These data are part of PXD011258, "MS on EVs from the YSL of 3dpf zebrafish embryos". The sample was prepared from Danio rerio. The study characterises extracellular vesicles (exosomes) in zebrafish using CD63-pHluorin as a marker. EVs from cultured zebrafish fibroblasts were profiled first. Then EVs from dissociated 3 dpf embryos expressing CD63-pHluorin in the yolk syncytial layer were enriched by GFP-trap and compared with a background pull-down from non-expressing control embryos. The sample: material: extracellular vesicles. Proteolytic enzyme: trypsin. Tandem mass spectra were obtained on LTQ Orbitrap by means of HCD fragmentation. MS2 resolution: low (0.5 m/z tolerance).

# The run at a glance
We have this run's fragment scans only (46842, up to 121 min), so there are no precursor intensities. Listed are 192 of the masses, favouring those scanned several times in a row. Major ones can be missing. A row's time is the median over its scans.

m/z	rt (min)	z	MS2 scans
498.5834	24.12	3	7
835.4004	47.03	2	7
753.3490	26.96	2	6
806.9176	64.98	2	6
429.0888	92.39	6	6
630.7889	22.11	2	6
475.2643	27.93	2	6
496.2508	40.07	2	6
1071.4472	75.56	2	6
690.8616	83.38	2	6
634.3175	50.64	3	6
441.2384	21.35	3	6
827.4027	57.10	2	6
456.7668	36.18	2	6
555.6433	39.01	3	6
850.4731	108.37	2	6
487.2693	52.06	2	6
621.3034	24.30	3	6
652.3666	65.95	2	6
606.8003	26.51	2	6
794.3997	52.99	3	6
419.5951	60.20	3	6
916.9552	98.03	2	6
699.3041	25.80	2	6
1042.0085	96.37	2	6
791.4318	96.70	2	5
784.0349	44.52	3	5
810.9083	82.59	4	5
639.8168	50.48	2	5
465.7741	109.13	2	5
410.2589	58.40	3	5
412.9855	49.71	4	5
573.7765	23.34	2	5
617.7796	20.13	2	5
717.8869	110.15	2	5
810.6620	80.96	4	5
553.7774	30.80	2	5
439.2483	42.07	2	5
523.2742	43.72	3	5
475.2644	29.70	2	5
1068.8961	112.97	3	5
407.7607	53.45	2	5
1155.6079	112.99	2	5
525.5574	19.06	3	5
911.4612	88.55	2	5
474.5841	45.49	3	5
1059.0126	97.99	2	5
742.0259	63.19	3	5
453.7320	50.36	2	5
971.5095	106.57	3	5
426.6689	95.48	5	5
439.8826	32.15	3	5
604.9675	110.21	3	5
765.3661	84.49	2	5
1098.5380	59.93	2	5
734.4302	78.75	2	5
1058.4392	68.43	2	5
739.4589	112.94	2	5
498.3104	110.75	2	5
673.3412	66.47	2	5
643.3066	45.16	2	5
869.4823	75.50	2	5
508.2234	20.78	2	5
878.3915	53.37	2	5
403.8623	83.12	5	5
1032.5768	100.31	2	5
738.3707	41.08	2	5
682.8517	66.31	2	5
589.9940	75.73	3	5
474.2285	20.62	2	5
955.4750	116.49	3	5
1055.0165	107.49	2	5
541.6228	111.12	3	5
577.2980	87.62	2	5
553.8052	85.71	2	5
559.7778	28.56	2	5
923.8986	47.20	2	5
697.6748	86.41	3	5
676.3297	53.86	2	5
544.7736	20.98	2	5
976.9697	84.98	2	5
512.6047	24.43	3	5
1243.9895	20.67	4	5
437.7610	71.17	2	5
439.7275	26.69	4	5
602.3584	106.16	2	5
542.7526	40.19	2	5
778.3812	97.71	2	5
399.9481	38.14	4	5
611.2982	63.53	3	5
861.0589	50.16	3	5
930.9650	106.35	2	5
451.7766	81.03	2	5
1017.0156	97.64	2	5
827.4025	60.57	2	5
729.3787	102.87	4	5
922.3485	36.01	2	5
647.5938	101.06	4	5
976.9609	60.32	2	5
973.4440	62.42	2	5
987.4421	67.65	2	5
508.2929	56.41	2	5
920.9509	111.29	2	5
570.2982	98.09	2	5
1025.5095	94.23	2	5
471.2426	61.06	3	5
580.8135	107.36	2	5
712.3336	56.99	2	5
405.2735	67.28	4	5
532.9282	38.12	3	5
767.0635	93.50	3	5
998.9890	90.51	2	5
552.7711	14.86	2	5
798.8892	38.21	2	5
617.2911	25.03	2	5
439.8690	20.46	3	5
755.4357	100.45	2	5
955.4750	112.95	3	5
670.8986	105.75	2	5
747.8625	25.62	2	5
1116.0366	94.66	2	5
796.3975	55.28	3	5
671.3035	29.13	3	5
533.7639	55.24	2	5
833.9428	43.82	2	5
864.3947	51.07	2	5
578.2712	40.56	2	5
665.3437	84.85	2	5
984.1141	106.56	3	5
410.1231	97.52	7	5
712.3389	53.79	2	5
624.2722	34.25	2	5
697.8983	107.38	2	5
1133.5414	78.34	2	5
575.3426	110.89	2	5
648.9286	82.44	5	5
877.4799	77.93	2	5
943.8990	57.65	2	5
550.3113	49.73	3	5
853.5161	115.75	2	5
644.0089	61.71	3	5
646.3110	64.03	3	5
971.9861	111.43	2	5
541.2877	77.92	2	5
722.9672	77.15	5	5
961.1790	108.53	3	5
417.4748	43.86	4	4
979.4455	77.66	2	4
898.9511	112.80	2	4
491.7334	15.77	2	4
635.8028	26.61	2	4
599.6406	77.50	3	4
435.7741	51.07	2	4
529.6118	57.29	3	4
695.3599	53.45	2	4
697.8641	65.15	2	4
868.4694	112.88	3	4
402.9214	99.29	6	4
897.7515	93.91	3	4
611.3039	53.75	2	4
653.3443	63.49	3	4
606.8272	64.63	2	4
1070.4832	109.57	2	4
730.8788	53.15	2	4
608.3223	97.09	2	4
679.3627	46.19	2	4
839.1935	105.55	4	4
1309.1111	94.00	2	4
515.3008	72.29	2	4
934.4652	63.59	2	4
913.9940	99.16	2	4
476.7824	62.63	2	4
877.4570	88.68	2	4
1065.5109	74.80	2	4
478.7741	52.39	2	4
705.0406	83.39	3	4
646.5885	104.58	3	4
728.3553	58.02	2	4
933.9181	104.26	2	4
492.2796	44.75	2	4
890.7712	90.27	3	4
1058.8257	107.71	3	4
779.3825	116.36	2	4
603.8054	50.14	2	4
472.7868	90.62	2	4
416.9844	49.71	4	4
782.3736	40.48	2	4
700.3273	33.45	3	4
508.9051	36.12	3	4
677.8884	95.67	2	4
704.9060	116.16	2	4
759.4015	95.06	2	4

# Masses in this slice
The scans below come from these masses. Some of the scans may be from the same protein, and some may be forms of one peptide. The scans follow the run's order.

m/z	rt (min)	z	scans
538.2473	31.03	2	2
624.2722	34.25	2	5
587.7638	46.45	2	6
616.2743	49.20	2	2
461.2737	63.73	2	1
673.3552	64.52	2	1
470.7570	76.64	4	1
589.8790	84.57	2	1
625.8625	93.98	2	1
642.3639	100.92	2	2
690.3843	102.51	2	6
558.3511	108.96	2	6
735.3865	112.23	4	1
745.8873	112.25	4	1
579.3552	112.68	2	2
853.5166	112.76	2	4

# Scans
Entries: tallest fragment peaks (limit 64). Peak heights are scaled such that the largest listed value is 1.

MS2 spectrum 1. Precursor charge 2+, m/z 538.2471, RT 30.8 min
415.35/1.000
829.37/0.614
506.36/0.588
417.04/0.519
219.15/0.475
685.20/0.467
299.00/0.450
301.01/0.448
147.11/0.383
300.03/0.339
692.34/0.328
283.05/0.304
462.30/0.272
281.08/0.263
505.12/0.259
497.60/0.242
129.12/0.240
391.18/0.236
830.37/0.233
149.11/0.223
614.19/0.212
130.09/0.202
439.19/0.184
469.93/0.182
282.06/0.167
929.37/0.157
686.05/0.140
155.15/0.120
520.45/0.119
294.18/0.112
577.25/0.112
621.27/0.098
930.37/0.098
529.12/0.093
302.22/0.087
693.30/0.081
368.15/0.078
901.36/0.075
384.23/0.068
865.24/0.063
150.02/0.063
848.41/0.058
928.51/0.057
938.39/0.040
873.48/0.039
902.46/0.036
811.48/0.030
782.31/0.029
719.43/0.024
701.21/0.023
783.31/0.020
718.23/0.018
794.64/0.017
Peak assignments: {"129.12": "y1-H2O", "147.11": "y1", "219.15": "a2", "294.18": "y2", "384.23": "b3", "391.18": "y3", "415.35": "y7(2+)", "462.30": "y4", "529.12": "precursor-H2O(2+)", "577.25": "y5", "614.19": "b5", "685.20": "b6", "686.05": "b6+i", "692.34": "y6", "693.30": "y6+i", "782.31": "b7", "811.48": "y7-H2O", "829.37": "y7", "830.37": "y7+i", "901.36": "a8", "928.51": "y8", "929.37": "b8", "930.37": "b8+i"}
Candidate: M(ox)VHDDAPFK (prob. 0.99)

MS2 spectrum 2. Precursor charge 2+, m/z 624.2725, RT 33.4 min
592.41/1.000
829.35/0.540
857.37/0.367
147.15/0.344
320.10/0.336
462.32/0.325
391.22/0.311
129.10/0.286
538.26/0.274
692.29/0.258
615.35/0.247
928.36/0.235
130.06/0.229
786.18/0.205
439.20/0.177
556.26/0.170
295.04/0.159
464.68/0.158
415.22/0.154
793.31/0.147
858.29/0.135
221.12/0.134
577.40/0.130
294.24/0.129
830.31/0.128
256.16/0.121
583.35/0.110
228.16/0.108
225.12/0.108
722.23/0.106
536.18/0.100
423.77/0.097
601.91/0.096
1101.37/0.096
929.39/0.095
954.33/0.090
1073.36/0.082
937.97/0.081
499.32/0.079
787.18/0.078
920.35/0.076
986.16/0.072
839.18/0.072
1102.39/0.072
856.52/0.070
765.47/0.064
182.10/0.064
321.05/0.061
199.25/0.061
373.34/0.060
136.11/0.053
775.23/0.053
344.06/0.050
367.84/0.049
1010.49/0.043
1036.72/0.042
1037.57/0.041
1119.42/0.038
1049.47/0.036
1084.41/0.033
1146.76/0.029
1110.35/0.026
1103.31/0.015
Compared with scan 1, the neutral mass is about 172.05 Da heavier. Recurring here: scan 1's y1, y2, y4, y5, y6, y7, y7(2+) and y8. Shifted by that mass: that scan's b3 to 556.26 (b4 here), b5 to 786.18 (b6 here), b6 to 857.37 (b7 here), b7 to 954.33 (b8 here), b8 to 1101.37 (b9 here).
Peak assignments: {"129.10": "y1-H2O", "147.15": "y1", "294.24": "y2", "320.10": "b2", "373.34": "y3-H2O", "391.22": "y3 or a3", "415.22": "y7(2+)", "462.32": "y4", "464.68": "y8(2+)", "538.26": "b4-H2O", "556.26": "b4", "577.40": "y5", "615.35": "precursor-H2O(2+)", "692.29": "y6", "786.18": "b6", "787.18": "b6+i", "829.35": "y7", "830.31": "y7+i", "839.18": "b7-H2O", "857.37": "b7", "858.29": "b7+i", "928.36": "y8", "929.39": "y8+i", "954.33": "b8", "1084.41": "b9-NH3", "1101.37": "b9", "1102.39": "b9+i"}
Candidate: (cam)-DM(ox)VHDDAPFK (prob. 0.75); else D(cam)M(ox)VHDDAPFK (prob. 0.15)
These differ only in where the modification sits.

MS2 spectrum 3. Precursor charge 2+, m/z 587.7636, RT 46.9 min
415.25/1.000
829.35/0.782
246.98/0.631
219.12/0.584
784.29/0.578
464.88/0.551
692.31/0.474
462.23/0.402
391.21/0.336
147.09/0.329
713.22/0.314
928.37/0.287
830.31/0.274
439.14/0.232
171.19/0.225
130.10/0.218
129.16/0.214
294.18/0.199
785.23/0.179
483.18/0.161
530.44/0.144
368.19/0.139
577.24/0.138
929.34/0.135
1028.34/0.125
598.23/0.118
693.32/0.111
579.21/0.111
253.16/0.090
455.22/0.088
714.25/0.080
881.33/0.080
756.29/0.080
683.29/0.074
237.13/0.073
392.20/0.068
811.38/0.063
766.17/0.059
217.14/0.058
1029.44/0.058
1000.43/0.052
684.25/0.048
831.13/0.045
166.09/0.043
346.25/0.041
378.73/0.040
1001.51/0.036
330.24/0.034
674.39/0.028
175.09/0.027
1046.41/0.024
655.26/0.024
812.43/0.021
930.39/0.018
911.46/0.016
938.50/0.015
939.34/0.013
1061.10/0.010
Against scan 1, this peptide measures about 99.03 Da heavier. Shared peaks include scan 1's y2, y3, y4, y5, y6, y7, y7(2+) and y8. Moved by the same mass: scan 1's b3 to 483.18 (b4 here), b5 to 713.22 (b6 here), b6 to 784.29 (b7 here), b7 to 881.33 (b8 here), b8 to 1028.34 (b9 here).
Peak assignments: {"129.16": "y1-H2O", "130.10": "y1-NH3", "147.09": "y1", "219.12": "a2", "246.98": "b2", "294.18": "y2", "346.25": "b3", "391.21": "y3", "392.20": "y3+i", "415.25": "y7(2+)", "455.22": "a4", "462.23": "y4", "464.88": "y8(2+)", "483.18": "b4", "530.44": "y9(2+)", "577.24": "y5", "598.23": "b5", "674.39": "y6-H2O", "692.31": "y6", "693.32": "y6+i", "713.22": "b6", "714.25": "b6+i", "756.29": "a7", "766.17": "b7-H2O", "784.29": "b7", "785.23": "b7+i", "811.38": "y7-H2O", "812.43": "y7-H2O+i", "829.35": "y7", "830.31": "y7+i", "881.33": "b8", "911.46": "y8-NH3", "928.37": "y8", "929.34": "y8+i", "1000.43": "a9", "1028.34": "b9", "1029.44": "b9+i"}
Candidate: DMVHDDAPFK (prob. 0.99)

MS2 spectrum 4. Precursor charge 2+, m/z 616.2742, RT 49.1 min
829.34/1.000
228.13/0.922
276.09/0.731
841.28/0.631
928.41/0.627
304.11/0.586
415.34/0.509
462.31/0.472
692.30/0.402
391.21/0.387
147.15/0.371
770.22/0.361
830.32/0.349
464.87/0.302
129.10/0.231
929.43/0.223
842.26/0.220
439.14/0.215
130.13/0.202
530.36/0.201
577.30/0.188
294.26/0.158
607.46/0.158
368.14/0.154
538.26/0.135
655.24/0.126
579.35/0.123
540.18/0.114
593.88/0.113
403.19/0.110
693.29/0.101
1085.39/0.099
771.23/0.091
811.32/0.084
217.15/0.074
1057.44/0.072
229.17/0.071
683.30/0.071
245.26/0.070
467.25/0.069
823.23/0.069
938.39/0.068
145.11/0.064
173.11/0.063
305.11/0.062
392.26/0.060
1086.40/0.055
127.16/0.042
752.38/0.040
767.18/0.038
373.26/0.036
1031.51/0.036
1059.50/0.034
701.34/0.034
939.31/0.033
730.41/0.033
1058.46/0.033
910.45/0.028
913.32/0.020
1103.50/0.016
Against scan 3, the neutral mass is about 57.02 Da heavier. The peaks in common include that scan's y4, y5, y6, y7, y7(2+), y8, y8(2+) and y9(2+). Shifted by that mass: that scan's b2 to 304.11, b3 to 403.19, b4 to 540.18, b5 to 655.24, b6 to 770.22.
Peak assignments: {"129.10": "y1-H2O", "145.11": "a1", "147.15": "y1", "173.11": "b1", "276.09": "a2", "294.26": "y2", "304.11": "b2", "373.26": "y3-H2O", "391.21": "y3", "392.26": "y3+i", "403.19": "b3", "415.34": "y7(2+)", "462.31": "y4", "464.87": "y8(2+)", "530.36": "y9(2+)", "540.18": "b4", "577.30": "y5", "607.46": "precursor-H2O(2+)", "655.24": "b5", "692.30": "y6", "693.29": "y6+i", "752.38": "b6-H2O", "770.22": "b6", "771.23": "b6+i", "811.32": "y7-H2O", "823.23": "b7-H2O", "829.34": "y7", "830.32": "y7+i", "841.28": "b7", "842.26": "b7+i", "928.41": "y8", "929.43": "y8+i", "938.39": "b8", "939.31": "b8+i", "1057.44": "a9", "1059.50": "y9", "1085.39": "b9", "1086.40": "b9+i"}
Candidate: (cam)-DMVHDDAPFK (prob. 0.80); else D(cam)MVHDDAPFK (prob. 0.10)
These differ only in where the modification sits.

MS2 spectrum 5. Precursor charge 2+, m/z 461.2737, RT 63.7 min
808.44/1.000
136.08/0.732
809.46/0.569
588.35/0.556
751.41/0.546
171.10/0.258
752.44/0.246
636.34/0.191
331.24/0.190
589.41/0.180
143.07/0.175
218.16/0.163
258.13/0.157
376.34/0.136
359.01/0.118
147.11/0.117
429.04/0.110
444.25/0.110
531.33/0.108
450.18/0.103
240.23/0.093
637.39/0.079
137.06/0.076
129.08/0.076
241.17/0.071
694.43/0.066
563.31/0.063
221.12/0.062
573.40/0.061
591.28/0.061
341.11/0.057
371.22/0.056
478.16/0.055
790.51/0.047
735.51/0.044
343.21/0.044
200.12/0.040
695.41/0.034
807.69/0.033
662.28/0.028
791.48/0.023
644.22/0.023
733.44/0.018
Peak assignments: {"129.08": "y1-H2O", "136.08": "Y immonium", "143.07": "a2", "147.11": "y1", "171.10": "b2", "200.12": "y2-H2O", "218.16": "y2", "331.24": "y3", "376.34": "y7(2+)", "444.25": "y4", "450.18": "a5", "478.16": "b5", "531.33": "y5", "563.31": "a6", "573.40": "b6-H2O", "588.35": "y6", "589.41": "y6+i", "591.28": "b6", "733.44": "y7-H2O", "751.41": "y7", "752.44": "y7+i", "790.51": "y8-H2O", "808.44": "y8", "809.46": "y8+i"}
Candidate: LGYGSLIAK (prob. 0.99)

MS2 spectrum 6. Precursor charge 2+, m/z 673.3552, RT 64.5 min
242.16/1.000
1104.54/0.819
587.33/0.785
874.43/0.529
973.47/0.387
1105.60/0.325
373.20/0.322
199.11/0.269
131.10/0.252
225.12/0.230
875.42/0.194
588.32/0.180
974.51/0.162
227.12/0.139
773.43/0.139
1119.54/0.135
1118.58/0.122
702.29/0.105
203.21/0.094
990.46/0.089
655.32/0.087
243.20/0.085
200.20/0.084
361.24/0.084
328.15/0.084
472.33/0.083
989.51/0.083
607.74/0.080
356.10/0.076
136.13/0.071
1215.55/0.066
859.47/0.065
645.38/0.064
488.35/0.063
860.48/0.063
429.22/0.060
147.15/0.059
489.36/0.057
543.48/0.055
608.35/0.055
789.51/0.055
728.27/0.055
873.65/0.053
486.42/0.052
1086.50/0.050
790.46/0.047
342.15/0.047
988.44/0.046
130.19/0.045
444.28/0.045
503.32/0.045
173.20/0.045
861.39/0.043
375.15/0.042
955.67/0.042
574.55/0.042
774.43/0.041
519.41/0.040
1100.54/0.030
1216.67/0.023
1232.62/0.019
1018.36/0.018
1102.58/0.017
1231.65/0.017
Peak assignments: {"147.15": "y1", "225.12": "b2-NH3", "242.16": "b2", "356.10": "b3-NH3", "361.24": "y3", "373.20": "b3", "444.28": "a4", "472.33": "b4", "587.33": "y5", "588.32": "y5+i", "702.29": "y6", "773.43": "y7", "774.43": "y7+i", "874.43": "y8", "875.42": "y8+i", "973.47": "y9", "974.51": "y9+i", "1104.54": "y10", "1105.60": "y10+i", "1215.55": "y11-NH3", "1216.67": "y11-NH3+i", "1232.62": "y11"}
Candidate: LQMVTADPETIK (prob. 0.99)

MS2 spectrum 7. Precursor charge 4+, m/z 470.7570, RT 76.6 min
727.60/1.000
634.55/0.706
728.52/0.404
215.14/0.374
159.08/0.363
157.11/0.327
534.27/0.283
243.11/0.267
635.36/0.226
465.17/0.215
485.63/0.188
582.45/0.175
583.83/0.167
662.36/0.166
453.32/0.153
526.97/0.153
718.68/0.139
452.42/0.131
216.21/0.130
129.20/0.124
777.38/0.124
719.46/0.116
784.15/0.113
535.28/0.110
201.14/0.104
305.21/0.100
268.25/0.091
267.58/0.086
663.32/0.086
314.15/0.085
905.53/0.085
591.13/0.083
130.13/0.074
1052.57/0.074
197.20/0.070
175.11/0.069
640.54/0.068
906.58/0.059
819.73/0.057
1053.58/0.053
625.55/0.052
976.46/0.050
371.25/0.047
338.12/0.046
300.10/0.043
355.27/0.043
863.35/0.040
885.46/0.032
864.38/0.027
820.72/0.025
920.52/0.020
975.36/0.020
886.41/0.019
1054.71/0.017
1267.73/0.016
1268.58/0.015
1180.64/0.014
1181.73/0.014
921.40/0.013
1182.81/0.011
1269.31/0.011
Peak assignments: {"157.11": "y1-H2O", "159.08": "W immonium", "175.11": "y1", "215.14": "a2", "243.11": "b2", "267.58": "y4(2+)", "314.15": "b3", "338.12": "y2", "453.32": "y7(2+)", "485.63": "y11(3+)", "526.97": "y8(2+)", "534.27": "y4", "535.28": "y4+i", "591.13": "y9(2+)", "625.55": "y10-H2O(2+)", "634.55": "y10(2+)", "662.36": "y5", "663.32": "y5+i", "727.60": "y11(2+)", "777.38": "y6", "784.15": "y12(2+)", "819.73": "y13(2+)", "905.53": "y7", "906.58": "y7+i", "1052.57": "y8", "1053.58": "y8+i", "1180.64": "y9", "1267.73": "y10", "1268.58": "y10+i"}
Candidate: IEAIWSQFKDKPVYR (prob. 0.99)

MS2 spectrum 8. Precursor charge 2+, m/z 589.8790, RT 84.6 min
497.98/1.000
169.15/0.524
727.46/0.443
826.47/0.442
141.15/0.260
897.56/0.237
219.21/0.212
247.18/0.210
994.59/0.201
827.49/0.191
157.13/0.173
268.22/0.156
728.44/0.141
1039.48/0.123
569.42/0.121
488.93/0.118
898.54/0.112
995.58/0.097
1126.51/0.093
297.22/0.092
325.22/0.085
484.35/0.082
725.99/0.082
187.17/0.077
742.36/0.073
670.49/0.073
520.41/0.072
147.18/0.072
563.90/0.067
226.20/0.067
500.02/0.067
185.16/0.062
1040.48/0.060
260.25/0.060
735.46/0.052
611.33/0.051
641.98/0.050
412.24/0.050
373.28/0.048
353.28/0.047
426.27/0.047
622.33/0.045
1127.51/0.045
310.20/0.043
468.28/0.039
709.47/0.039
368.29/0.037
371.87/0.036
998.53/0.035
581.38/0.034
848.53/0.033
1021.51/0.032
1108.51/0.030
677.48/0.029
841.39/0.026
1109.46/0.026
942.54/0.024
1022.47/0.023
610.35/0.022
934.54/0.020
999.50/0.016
Peak assignments: {"147.18": "y1", "157.13": "a2", "185.16": "b2", "260.25": "y2", "325.22": "a4", "353.28": "b4", "373.28": "y3", "488.93": "y10-H2O(2+)", "497.98": "y10(2+)", "569.42": "y5", "610.35": "b7", "670.49": "y6", "709.47": "y7-H2O", "727.46": "y7", "728.44": "y7+i", "826.47": "y8", "827.49": "y8+i", "897.56": "y9", "898.54": "y9+i", "994.59": "y10", "995.58": "y10+i"}
Candidate: ALPAVGTPVIIK (prob. 0.99)

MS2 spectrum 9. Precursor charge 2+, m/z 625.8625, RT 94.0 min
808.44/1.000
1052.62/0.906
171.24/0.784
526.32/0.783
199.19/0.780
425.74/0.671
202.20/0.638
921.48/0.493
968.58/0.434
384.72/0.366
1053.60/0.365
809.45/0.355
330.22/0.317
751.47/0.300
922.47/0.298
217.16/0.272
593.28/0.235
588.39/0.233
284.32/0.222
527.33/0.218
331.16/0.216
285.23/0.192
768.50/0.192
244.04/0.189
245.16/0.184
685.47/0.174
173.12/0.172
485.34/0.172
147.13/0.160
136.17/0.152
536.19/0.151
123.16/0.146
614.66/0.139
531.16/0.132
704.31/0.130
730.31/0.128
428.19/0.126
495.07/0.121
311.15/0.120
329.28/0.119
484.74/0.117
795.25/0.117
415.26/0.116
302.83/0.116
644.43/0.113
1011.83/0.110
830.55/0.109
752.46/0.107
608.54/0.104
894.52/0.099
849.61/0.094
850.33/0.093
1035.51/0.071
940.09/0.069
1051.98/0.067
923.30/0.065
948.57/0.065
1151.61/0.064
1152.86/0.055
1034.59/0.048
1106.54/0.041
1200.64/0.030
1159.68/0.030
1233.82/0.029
Compared with scan 5, this peptide measures about 329.18 Da heavier. Recurring here: that scan's y1, y6, y7 and y8.
Peak assignments: {"136.17": "Y immonium", "147.13": "y1", "171.24": "a2", "199.19": "b2", "330.22": "b3", "415.26": "a4", "588.39": "y6", "751.47": "y7", "752.46": "y7+i", "808.44": "y8", "809.45": "y8+i", "921.48": "y9", "922.47": "y9+i", "1034.59": "y10-H2O", "1035.51": "y10-NH3", "1052.62": "y10", "1053.60": "y10+i", "1151.61": "y11"}
Candidate: VVMLGYGSLIAK (prob. 0.99)

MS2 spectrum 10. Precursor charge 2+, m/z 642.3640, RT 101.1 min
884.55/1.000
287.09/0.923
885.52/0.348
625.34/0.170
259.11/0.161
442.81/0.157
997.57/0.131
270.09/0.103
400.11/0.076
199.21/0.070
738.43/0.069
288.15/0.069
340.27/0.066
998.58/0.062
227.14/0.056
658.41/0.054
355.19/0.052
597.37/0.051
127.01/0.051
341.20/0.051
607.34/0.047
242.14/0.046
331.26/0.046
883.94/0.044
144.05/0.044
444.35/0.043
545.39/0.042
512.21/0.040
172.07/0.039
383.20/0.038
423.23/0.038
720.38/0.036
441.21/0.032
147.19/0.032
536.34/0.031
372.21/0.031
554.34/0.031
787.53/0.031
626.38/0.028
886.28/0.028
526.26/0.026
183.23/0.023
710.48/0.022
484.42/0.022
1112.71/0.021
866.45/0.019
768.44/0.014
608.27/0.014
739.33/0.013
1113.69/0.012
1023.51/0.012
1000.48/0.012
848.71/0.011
Peak assignments: {"144.05": "a1", "147.19": "y1", "172.07": "b1", "242.14": "y2-H2O", "259.11": "a2", "270.09": "b2-NH3", "287.09": "b2", "331.26": "y3", "372.21": "a3", "383.20": "b3-NH3", "400.11": "b3", "442.81": "y8(2+)", "444.35": "y4", "545.39": "y5", "658.41": "y6", "739.33": "b6", "787.53": "y7", "884.55": "y8", "885.52": "y8+i", "997.57": "y9", "998.58": "y9+i", "1112.71": "y10", "1113.69": "y10+i"}
Candidate: (cam)-NDIPEITLALK (prob. 0.85)

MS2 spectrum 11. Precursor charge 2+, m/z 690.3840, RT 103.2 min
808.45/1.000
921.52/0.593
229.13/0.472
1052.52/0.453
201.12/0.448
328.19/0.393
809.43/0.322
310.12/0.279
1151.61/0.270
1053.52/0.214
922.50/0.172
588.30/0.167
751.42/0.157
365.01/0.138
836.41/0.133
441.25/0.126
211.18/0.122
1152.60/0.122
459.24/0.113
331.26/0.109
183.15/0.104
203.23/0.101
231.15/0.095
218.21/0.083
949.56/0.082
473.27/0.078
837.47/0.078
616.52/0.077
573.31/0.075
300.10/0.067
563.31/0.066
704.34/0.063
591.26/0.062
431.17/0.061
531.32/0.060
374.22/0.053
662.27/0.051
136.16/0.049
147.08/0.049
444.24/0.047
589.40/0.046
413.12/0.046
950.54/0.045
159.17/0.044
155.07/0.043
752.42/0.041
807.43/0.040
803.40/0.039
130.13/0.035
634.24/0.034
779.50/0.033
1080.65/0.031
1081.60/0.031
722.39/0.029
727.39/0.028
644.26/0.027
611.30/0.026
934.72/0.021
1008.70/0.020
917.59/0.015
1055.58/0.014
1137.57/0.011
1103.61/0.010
Relative to scan 9, this peptide measures about 129.04 Da heavier. Recurring here: scan 9's y1, y6, y7, y8, y9, y10 and y11. Moved by the same mass: scan 9's b2 to 328.19 (b3 here), b3 to 459.24 (b4 here).
Peak assignments: {"130.13": "y1-NH3", "136.16": "Y immonium", "147.08": "y1", "201.12": "a2", "211.18": "b2-H2O", "218.21": "y2", "229.13": "b2", "300.10": "a3", "310.12": "b3-H2O", "328.19": "b3", "331.26": "y3", "431.17": "a4", "441.25": "b4-H2O", "444.24": "y4", "459.24": "b4", "531.32": "y5", "588.30": "y6", "589.40": "y6+i", "611.30": "b6-H2O", "751.42": "y7", "752.42": "y7+i", "808.45": "y8", "809.43": "y8+i", "921.52": "y9", "922.50": "y9+i", "1052.52": "y10", "1053.52": "y10+i", "1151.61": "y11", "1152.60": "y11+i"}
Candidate: EVVMLGYGSLIAK (prob. 0.99)

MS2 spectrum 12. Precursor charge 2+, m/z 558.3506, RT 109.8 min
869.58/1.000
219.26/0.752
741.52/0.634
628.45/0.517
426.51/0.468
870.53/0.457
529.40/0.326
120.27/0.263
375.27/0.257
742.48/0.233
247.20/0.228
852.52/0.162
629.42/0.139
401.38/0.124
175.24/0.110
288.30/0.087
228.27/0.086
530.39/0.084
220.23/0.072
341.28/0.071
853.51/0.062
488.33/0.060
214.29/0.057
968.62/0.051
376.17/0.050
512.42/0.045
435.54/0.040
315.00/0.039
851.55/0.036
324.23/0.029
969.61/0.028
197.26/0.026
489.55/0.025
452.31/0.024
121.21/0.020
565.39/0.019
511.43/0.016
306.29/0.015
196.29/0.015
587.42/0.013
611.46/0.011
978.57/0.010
Peak assignments: {"175.24": "y1", "219.26": "a2", "247.20": "b2", "288.30": "y2", "315.00": "y5(2+)", "375.27": "b3", "376.17": "b3+i", "401.38": "y3", "435.54": "y7(2+)", "488.33": "b4", "511.43": "y4-H2O", "512.42": "y4-NH3", "529.40": "y4", "530.39": "y4+i", "587.42": "b5", "611.46": "y5-NH3", "628.45": "y5", "629.42": "y5+i", "741.52": "y6", "742.48": "y6+i", "851.55": "y7-H2O", "852.52": "y7-NH3", "853.51": "y7-NH3+i", "869.58": "y7", "870.53": "y7+i", "968.62": "y8", "969.61": "y8+i"}
Candidate: FVQLVQLLR (prob. 0.99)

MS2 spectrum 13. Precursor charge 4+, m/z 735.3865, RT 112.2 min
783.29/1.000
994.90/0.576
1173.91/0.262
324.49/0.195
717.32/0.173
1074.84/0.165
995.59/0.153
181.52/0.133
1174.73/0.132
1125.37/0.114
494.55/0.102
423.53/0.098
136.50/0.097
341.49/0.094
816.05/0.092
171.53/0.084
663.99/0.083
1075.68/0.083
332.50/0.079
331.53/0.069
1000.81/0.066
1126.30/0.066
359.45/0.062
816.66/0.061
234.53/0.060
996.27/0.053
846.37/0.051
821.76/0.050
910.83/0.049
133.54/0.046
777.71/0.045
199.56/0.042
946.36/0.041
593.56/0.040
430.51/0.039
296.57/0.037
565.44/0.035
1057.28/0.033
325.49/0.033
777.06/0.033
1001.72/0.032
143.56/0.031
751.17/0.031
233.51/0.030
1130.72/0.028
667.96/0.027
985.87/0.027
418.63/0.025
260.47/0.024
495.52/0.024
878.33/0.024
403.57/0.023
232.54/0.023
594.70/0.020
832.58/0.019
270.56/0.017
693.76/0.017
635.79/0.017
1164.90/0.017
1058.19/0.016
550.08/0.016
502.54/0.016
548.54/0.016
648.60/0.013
Peak assignments: {"136.50": "Y immonium", "234.53": "y2", "324.49": "b2", "418.63": "y4", "423.53": "b3", "494.55": "b4", "495.52": "b4+i", "593.56": "b5", "594.70": "b5+i", "816.05": "b14(2+) or y22(3+)", "846.37": "y15(2+)", "910.83": "y16(2+)", "946.36": "y17(2+)", "994.90": "y18(2+)", "1074.84": "y19(2+)", "1125.37": "y20(2+)", "1173.91": "y21(2+)"}
Candidate: YC(cam)VAVPTC(cam)PAELLRPIHEIATEAISK (prob. 0.99)

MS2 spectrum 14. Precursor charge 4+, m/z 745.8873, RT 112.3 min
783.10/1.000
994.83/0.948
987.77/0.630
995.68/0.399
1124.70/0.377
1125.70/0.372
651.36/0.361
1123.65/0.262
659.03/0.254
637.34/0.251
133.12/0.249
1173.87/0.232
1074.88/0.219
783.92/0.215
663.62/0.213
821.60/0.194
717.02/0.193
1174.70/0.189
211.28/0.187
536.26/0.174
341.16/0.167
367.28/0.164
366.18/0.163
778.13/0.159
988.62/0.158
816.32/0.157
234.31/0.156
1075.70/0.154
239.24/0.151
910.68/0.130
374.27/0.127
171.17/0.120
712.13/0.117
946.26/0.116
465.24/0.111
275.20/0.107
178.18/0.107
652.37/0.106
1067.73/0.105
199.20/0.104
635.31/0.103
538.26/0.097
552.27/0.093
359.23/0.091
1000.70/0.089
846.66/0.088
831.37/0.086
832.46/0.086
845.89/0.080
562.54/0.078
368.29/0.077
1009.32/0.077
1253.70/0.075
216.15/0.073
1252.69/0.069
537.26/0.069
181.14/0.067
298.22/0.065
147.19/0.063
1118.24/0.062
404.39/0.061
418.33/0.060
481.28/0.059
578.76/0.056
Against scan 13, this peptide measures about 42.00 Da heavier. The peaks in common include that scan's y2, y4, y15(2+), y16(2+), y17(2+), y18(2+) and y21(2+). Shifted by that mass: scan 13's b2 to 366.18, b3 to 465.24, b4 to 536.26, b5 to 635.31.
Peak assignments: {"147.19": "y1", "178.18": "a1", "216.15": "y2-H2O", "234.31": "y2", "366.18": "b2", "418.33": "y4", "465.24": "b3", "481.28": "y9(2+)", "536.26": "b4", "537.26": "b4+i", "635.31": "b5", "663.62": "y18(3+)", "717.02": "y19(3+) or b18(3+)", "783.10": "y21(3+)", "845.89": "y15(2+)", "910.68": "y16(2+)", "946.26": "y17(2+)", "994.83": "y18(2+)", "1074.88": "y19(2+) or b18(2+)", "1124.70": "y20(2+)", "1173.87": "y21(2+)"}
Candidate: (ac)-YC(cam)VAVPTC(cam)PAELLRPIHEIATEAISK (prob. 0.85)

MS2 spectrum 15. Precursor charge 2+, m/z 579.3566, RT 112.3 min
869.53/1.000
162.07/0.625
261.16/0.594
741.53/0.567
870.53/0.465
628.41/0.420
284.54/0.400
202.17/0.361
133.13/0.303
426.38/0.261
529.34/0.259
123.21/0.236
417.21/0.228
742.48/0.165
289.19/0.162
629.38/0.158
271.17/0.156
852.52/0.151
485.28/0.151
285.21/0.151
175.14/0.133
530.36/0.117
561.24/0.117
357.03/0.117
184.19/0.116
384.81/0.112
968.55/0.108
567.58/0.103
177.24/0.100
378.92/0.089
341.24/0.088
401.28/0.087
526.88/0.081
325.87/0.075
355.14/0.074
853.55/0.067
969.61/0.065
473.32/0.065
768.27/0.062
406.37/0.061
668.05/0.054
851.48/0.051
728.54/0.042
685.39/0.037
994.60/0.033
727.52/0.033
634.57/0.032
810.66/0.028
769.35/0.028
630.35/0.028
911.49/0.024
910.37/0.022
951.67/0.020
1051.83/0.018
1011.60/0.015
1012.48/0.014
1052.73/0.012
Compared with scan 12, the neutral mass is about 42.01 Da heavier. Shared peaks include that scan's y1, y3, y4, y5, y6, y7 and y8. Shifted by that mass: scan 12's b2 to 289.19, b3 to 417.21, b4 to 530.36.
Peak assignments: {"162.07": "a1", "175.14": "y1", "261.16": "a2", "271.17": "b2-H2O or y2-NH3", "289.19": "b2", "401.28": "y3", "417.21": "b3", "529.34": "y4", "530.36": "b4", "628.41": "y5", "741.53": "y6", "742.48": "y6+i", "851.48": "y7-H2O", "852.52": "b7-H2O or y7-NH3", "869.53": "y7", "951.67": "y8-NH3", "968.55": "y8", "969.61": "y8+i"}
Candidate: (ac)-FVQLVQLLR (prob. 0.80)

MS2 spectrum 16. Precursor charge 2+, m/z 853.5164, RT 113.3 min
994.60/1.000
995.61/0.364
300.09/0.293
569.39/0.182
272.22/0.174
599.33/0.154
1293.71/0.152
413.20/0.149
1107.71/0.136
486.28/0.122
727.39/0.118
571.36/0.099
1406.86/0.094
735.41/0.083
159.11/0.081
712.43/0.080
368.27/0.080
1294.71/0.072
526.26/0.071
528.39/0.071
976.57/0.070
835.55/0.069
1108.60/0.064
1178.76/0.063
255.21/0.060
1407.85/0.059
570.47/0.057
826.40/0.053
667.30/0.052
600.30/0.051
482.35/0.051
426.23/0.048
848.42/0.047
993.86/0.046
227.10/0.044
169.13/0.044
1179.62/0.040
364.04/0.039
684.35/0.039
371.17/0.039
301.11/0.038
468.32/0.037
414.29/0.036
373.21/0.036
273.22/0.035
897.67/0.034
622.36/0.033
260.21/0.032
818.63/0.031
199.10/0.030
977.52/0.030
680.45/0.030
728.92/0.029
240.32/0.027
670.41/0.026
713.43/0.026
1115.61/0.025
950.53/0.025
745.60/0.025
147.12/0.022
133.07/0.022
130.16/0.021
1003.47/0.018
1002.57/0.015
Against scan 8, the neutral mass is about 527.27 Da heavier. Shared peaks include that scan's y1, y2, y3, y5, y6, y7, y9 and y10. Moved by the same mass: scan 8's b2 to 712.43 (b6 here).
Peak assignments: {"130.16": "y1-NH3", "147.12": "y1", "260.21": "y2", "272.22": "a2", "300.09": "b2", "373.21": "y3", "413.20": "b3", "414.29": "b3+i", "528.39": "b4", "569.39": "y5", "570.47": "y5+i", "571.36": "a5", "599.33": "b5", "600.30": "b5+i", "670.41": "y6", "684.35": "a6", "712.43": "b6", "713.43": "b6+i", "727.39": "y7", "897.67": "y9", "976.57": "y10-H2O", "994.60": "y10", "995.61": "y10+i", "1107.71": "y11", "1108.60": "y11+i", "1178.76": "y12", "1179.62": "y12+i", "1293.71": "y13", "1294.71": "y13+i", "1406.86": "y14", "1407.85": "y14+i"}
Candidate: WLLDALPAVGTPVIIK (prob. 0.99)

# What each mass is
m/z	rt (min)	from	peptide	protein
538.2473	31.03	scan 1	M(ox)VHDDAPFK	vtg1
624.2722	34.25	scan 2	(cam)-DM(ox)VHDDAPFK (site uncertain)	vtg1
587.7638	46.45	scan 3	DMVHDDAPFK	vtg1
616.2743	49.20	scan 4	(cam)-DMVHDDAPFK (site uncertain)	vtg1
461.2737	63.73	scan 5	LGYGSLIAK	vtg1
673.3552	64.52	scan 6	LQMVTADPETIK	vtg1
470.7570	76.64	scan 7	IEAIWSQFKDKPVYR	vtg1
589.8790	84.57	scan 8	ALPAVGTPVIIK	vtg1
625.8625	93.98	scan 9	VVMLGYGSLIAK	vtg1
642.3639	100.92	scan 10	(cam)-NDIPEITLALK	vtg1
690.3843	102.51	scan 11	EVVMLGYGSLIAK	vtg1
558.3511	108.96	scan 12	FVQLVQLLR	vtg1
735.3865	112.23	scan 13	YC(cam)VAVPTC(cam)PAELLRPIHEIATEAISK	vtg1
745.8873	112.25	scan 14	(ac)-YC(cam)VAVPTC(cam)PAELLRPIHEIATEAISK	vtg1
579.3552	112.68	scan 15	(ac)-FVQLVQLLR (uncertain)	vtg1, if the peptide is right
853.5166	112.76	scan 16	WLLDALPAVGTPVIIK	vtg1

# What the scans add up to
- Scans 1, 2, 3, 4, 5, 6, 7, 8, 9, 10, 11, 12, 13, 14 and 16: 12 peptides of Vitellogenin 1 (vtg1, Q1LWN2). These scans cover residues 323-341, 348-362, 364-379, 403-414 and 433-482 of its 1362 residues. Scan 15 may belong here too.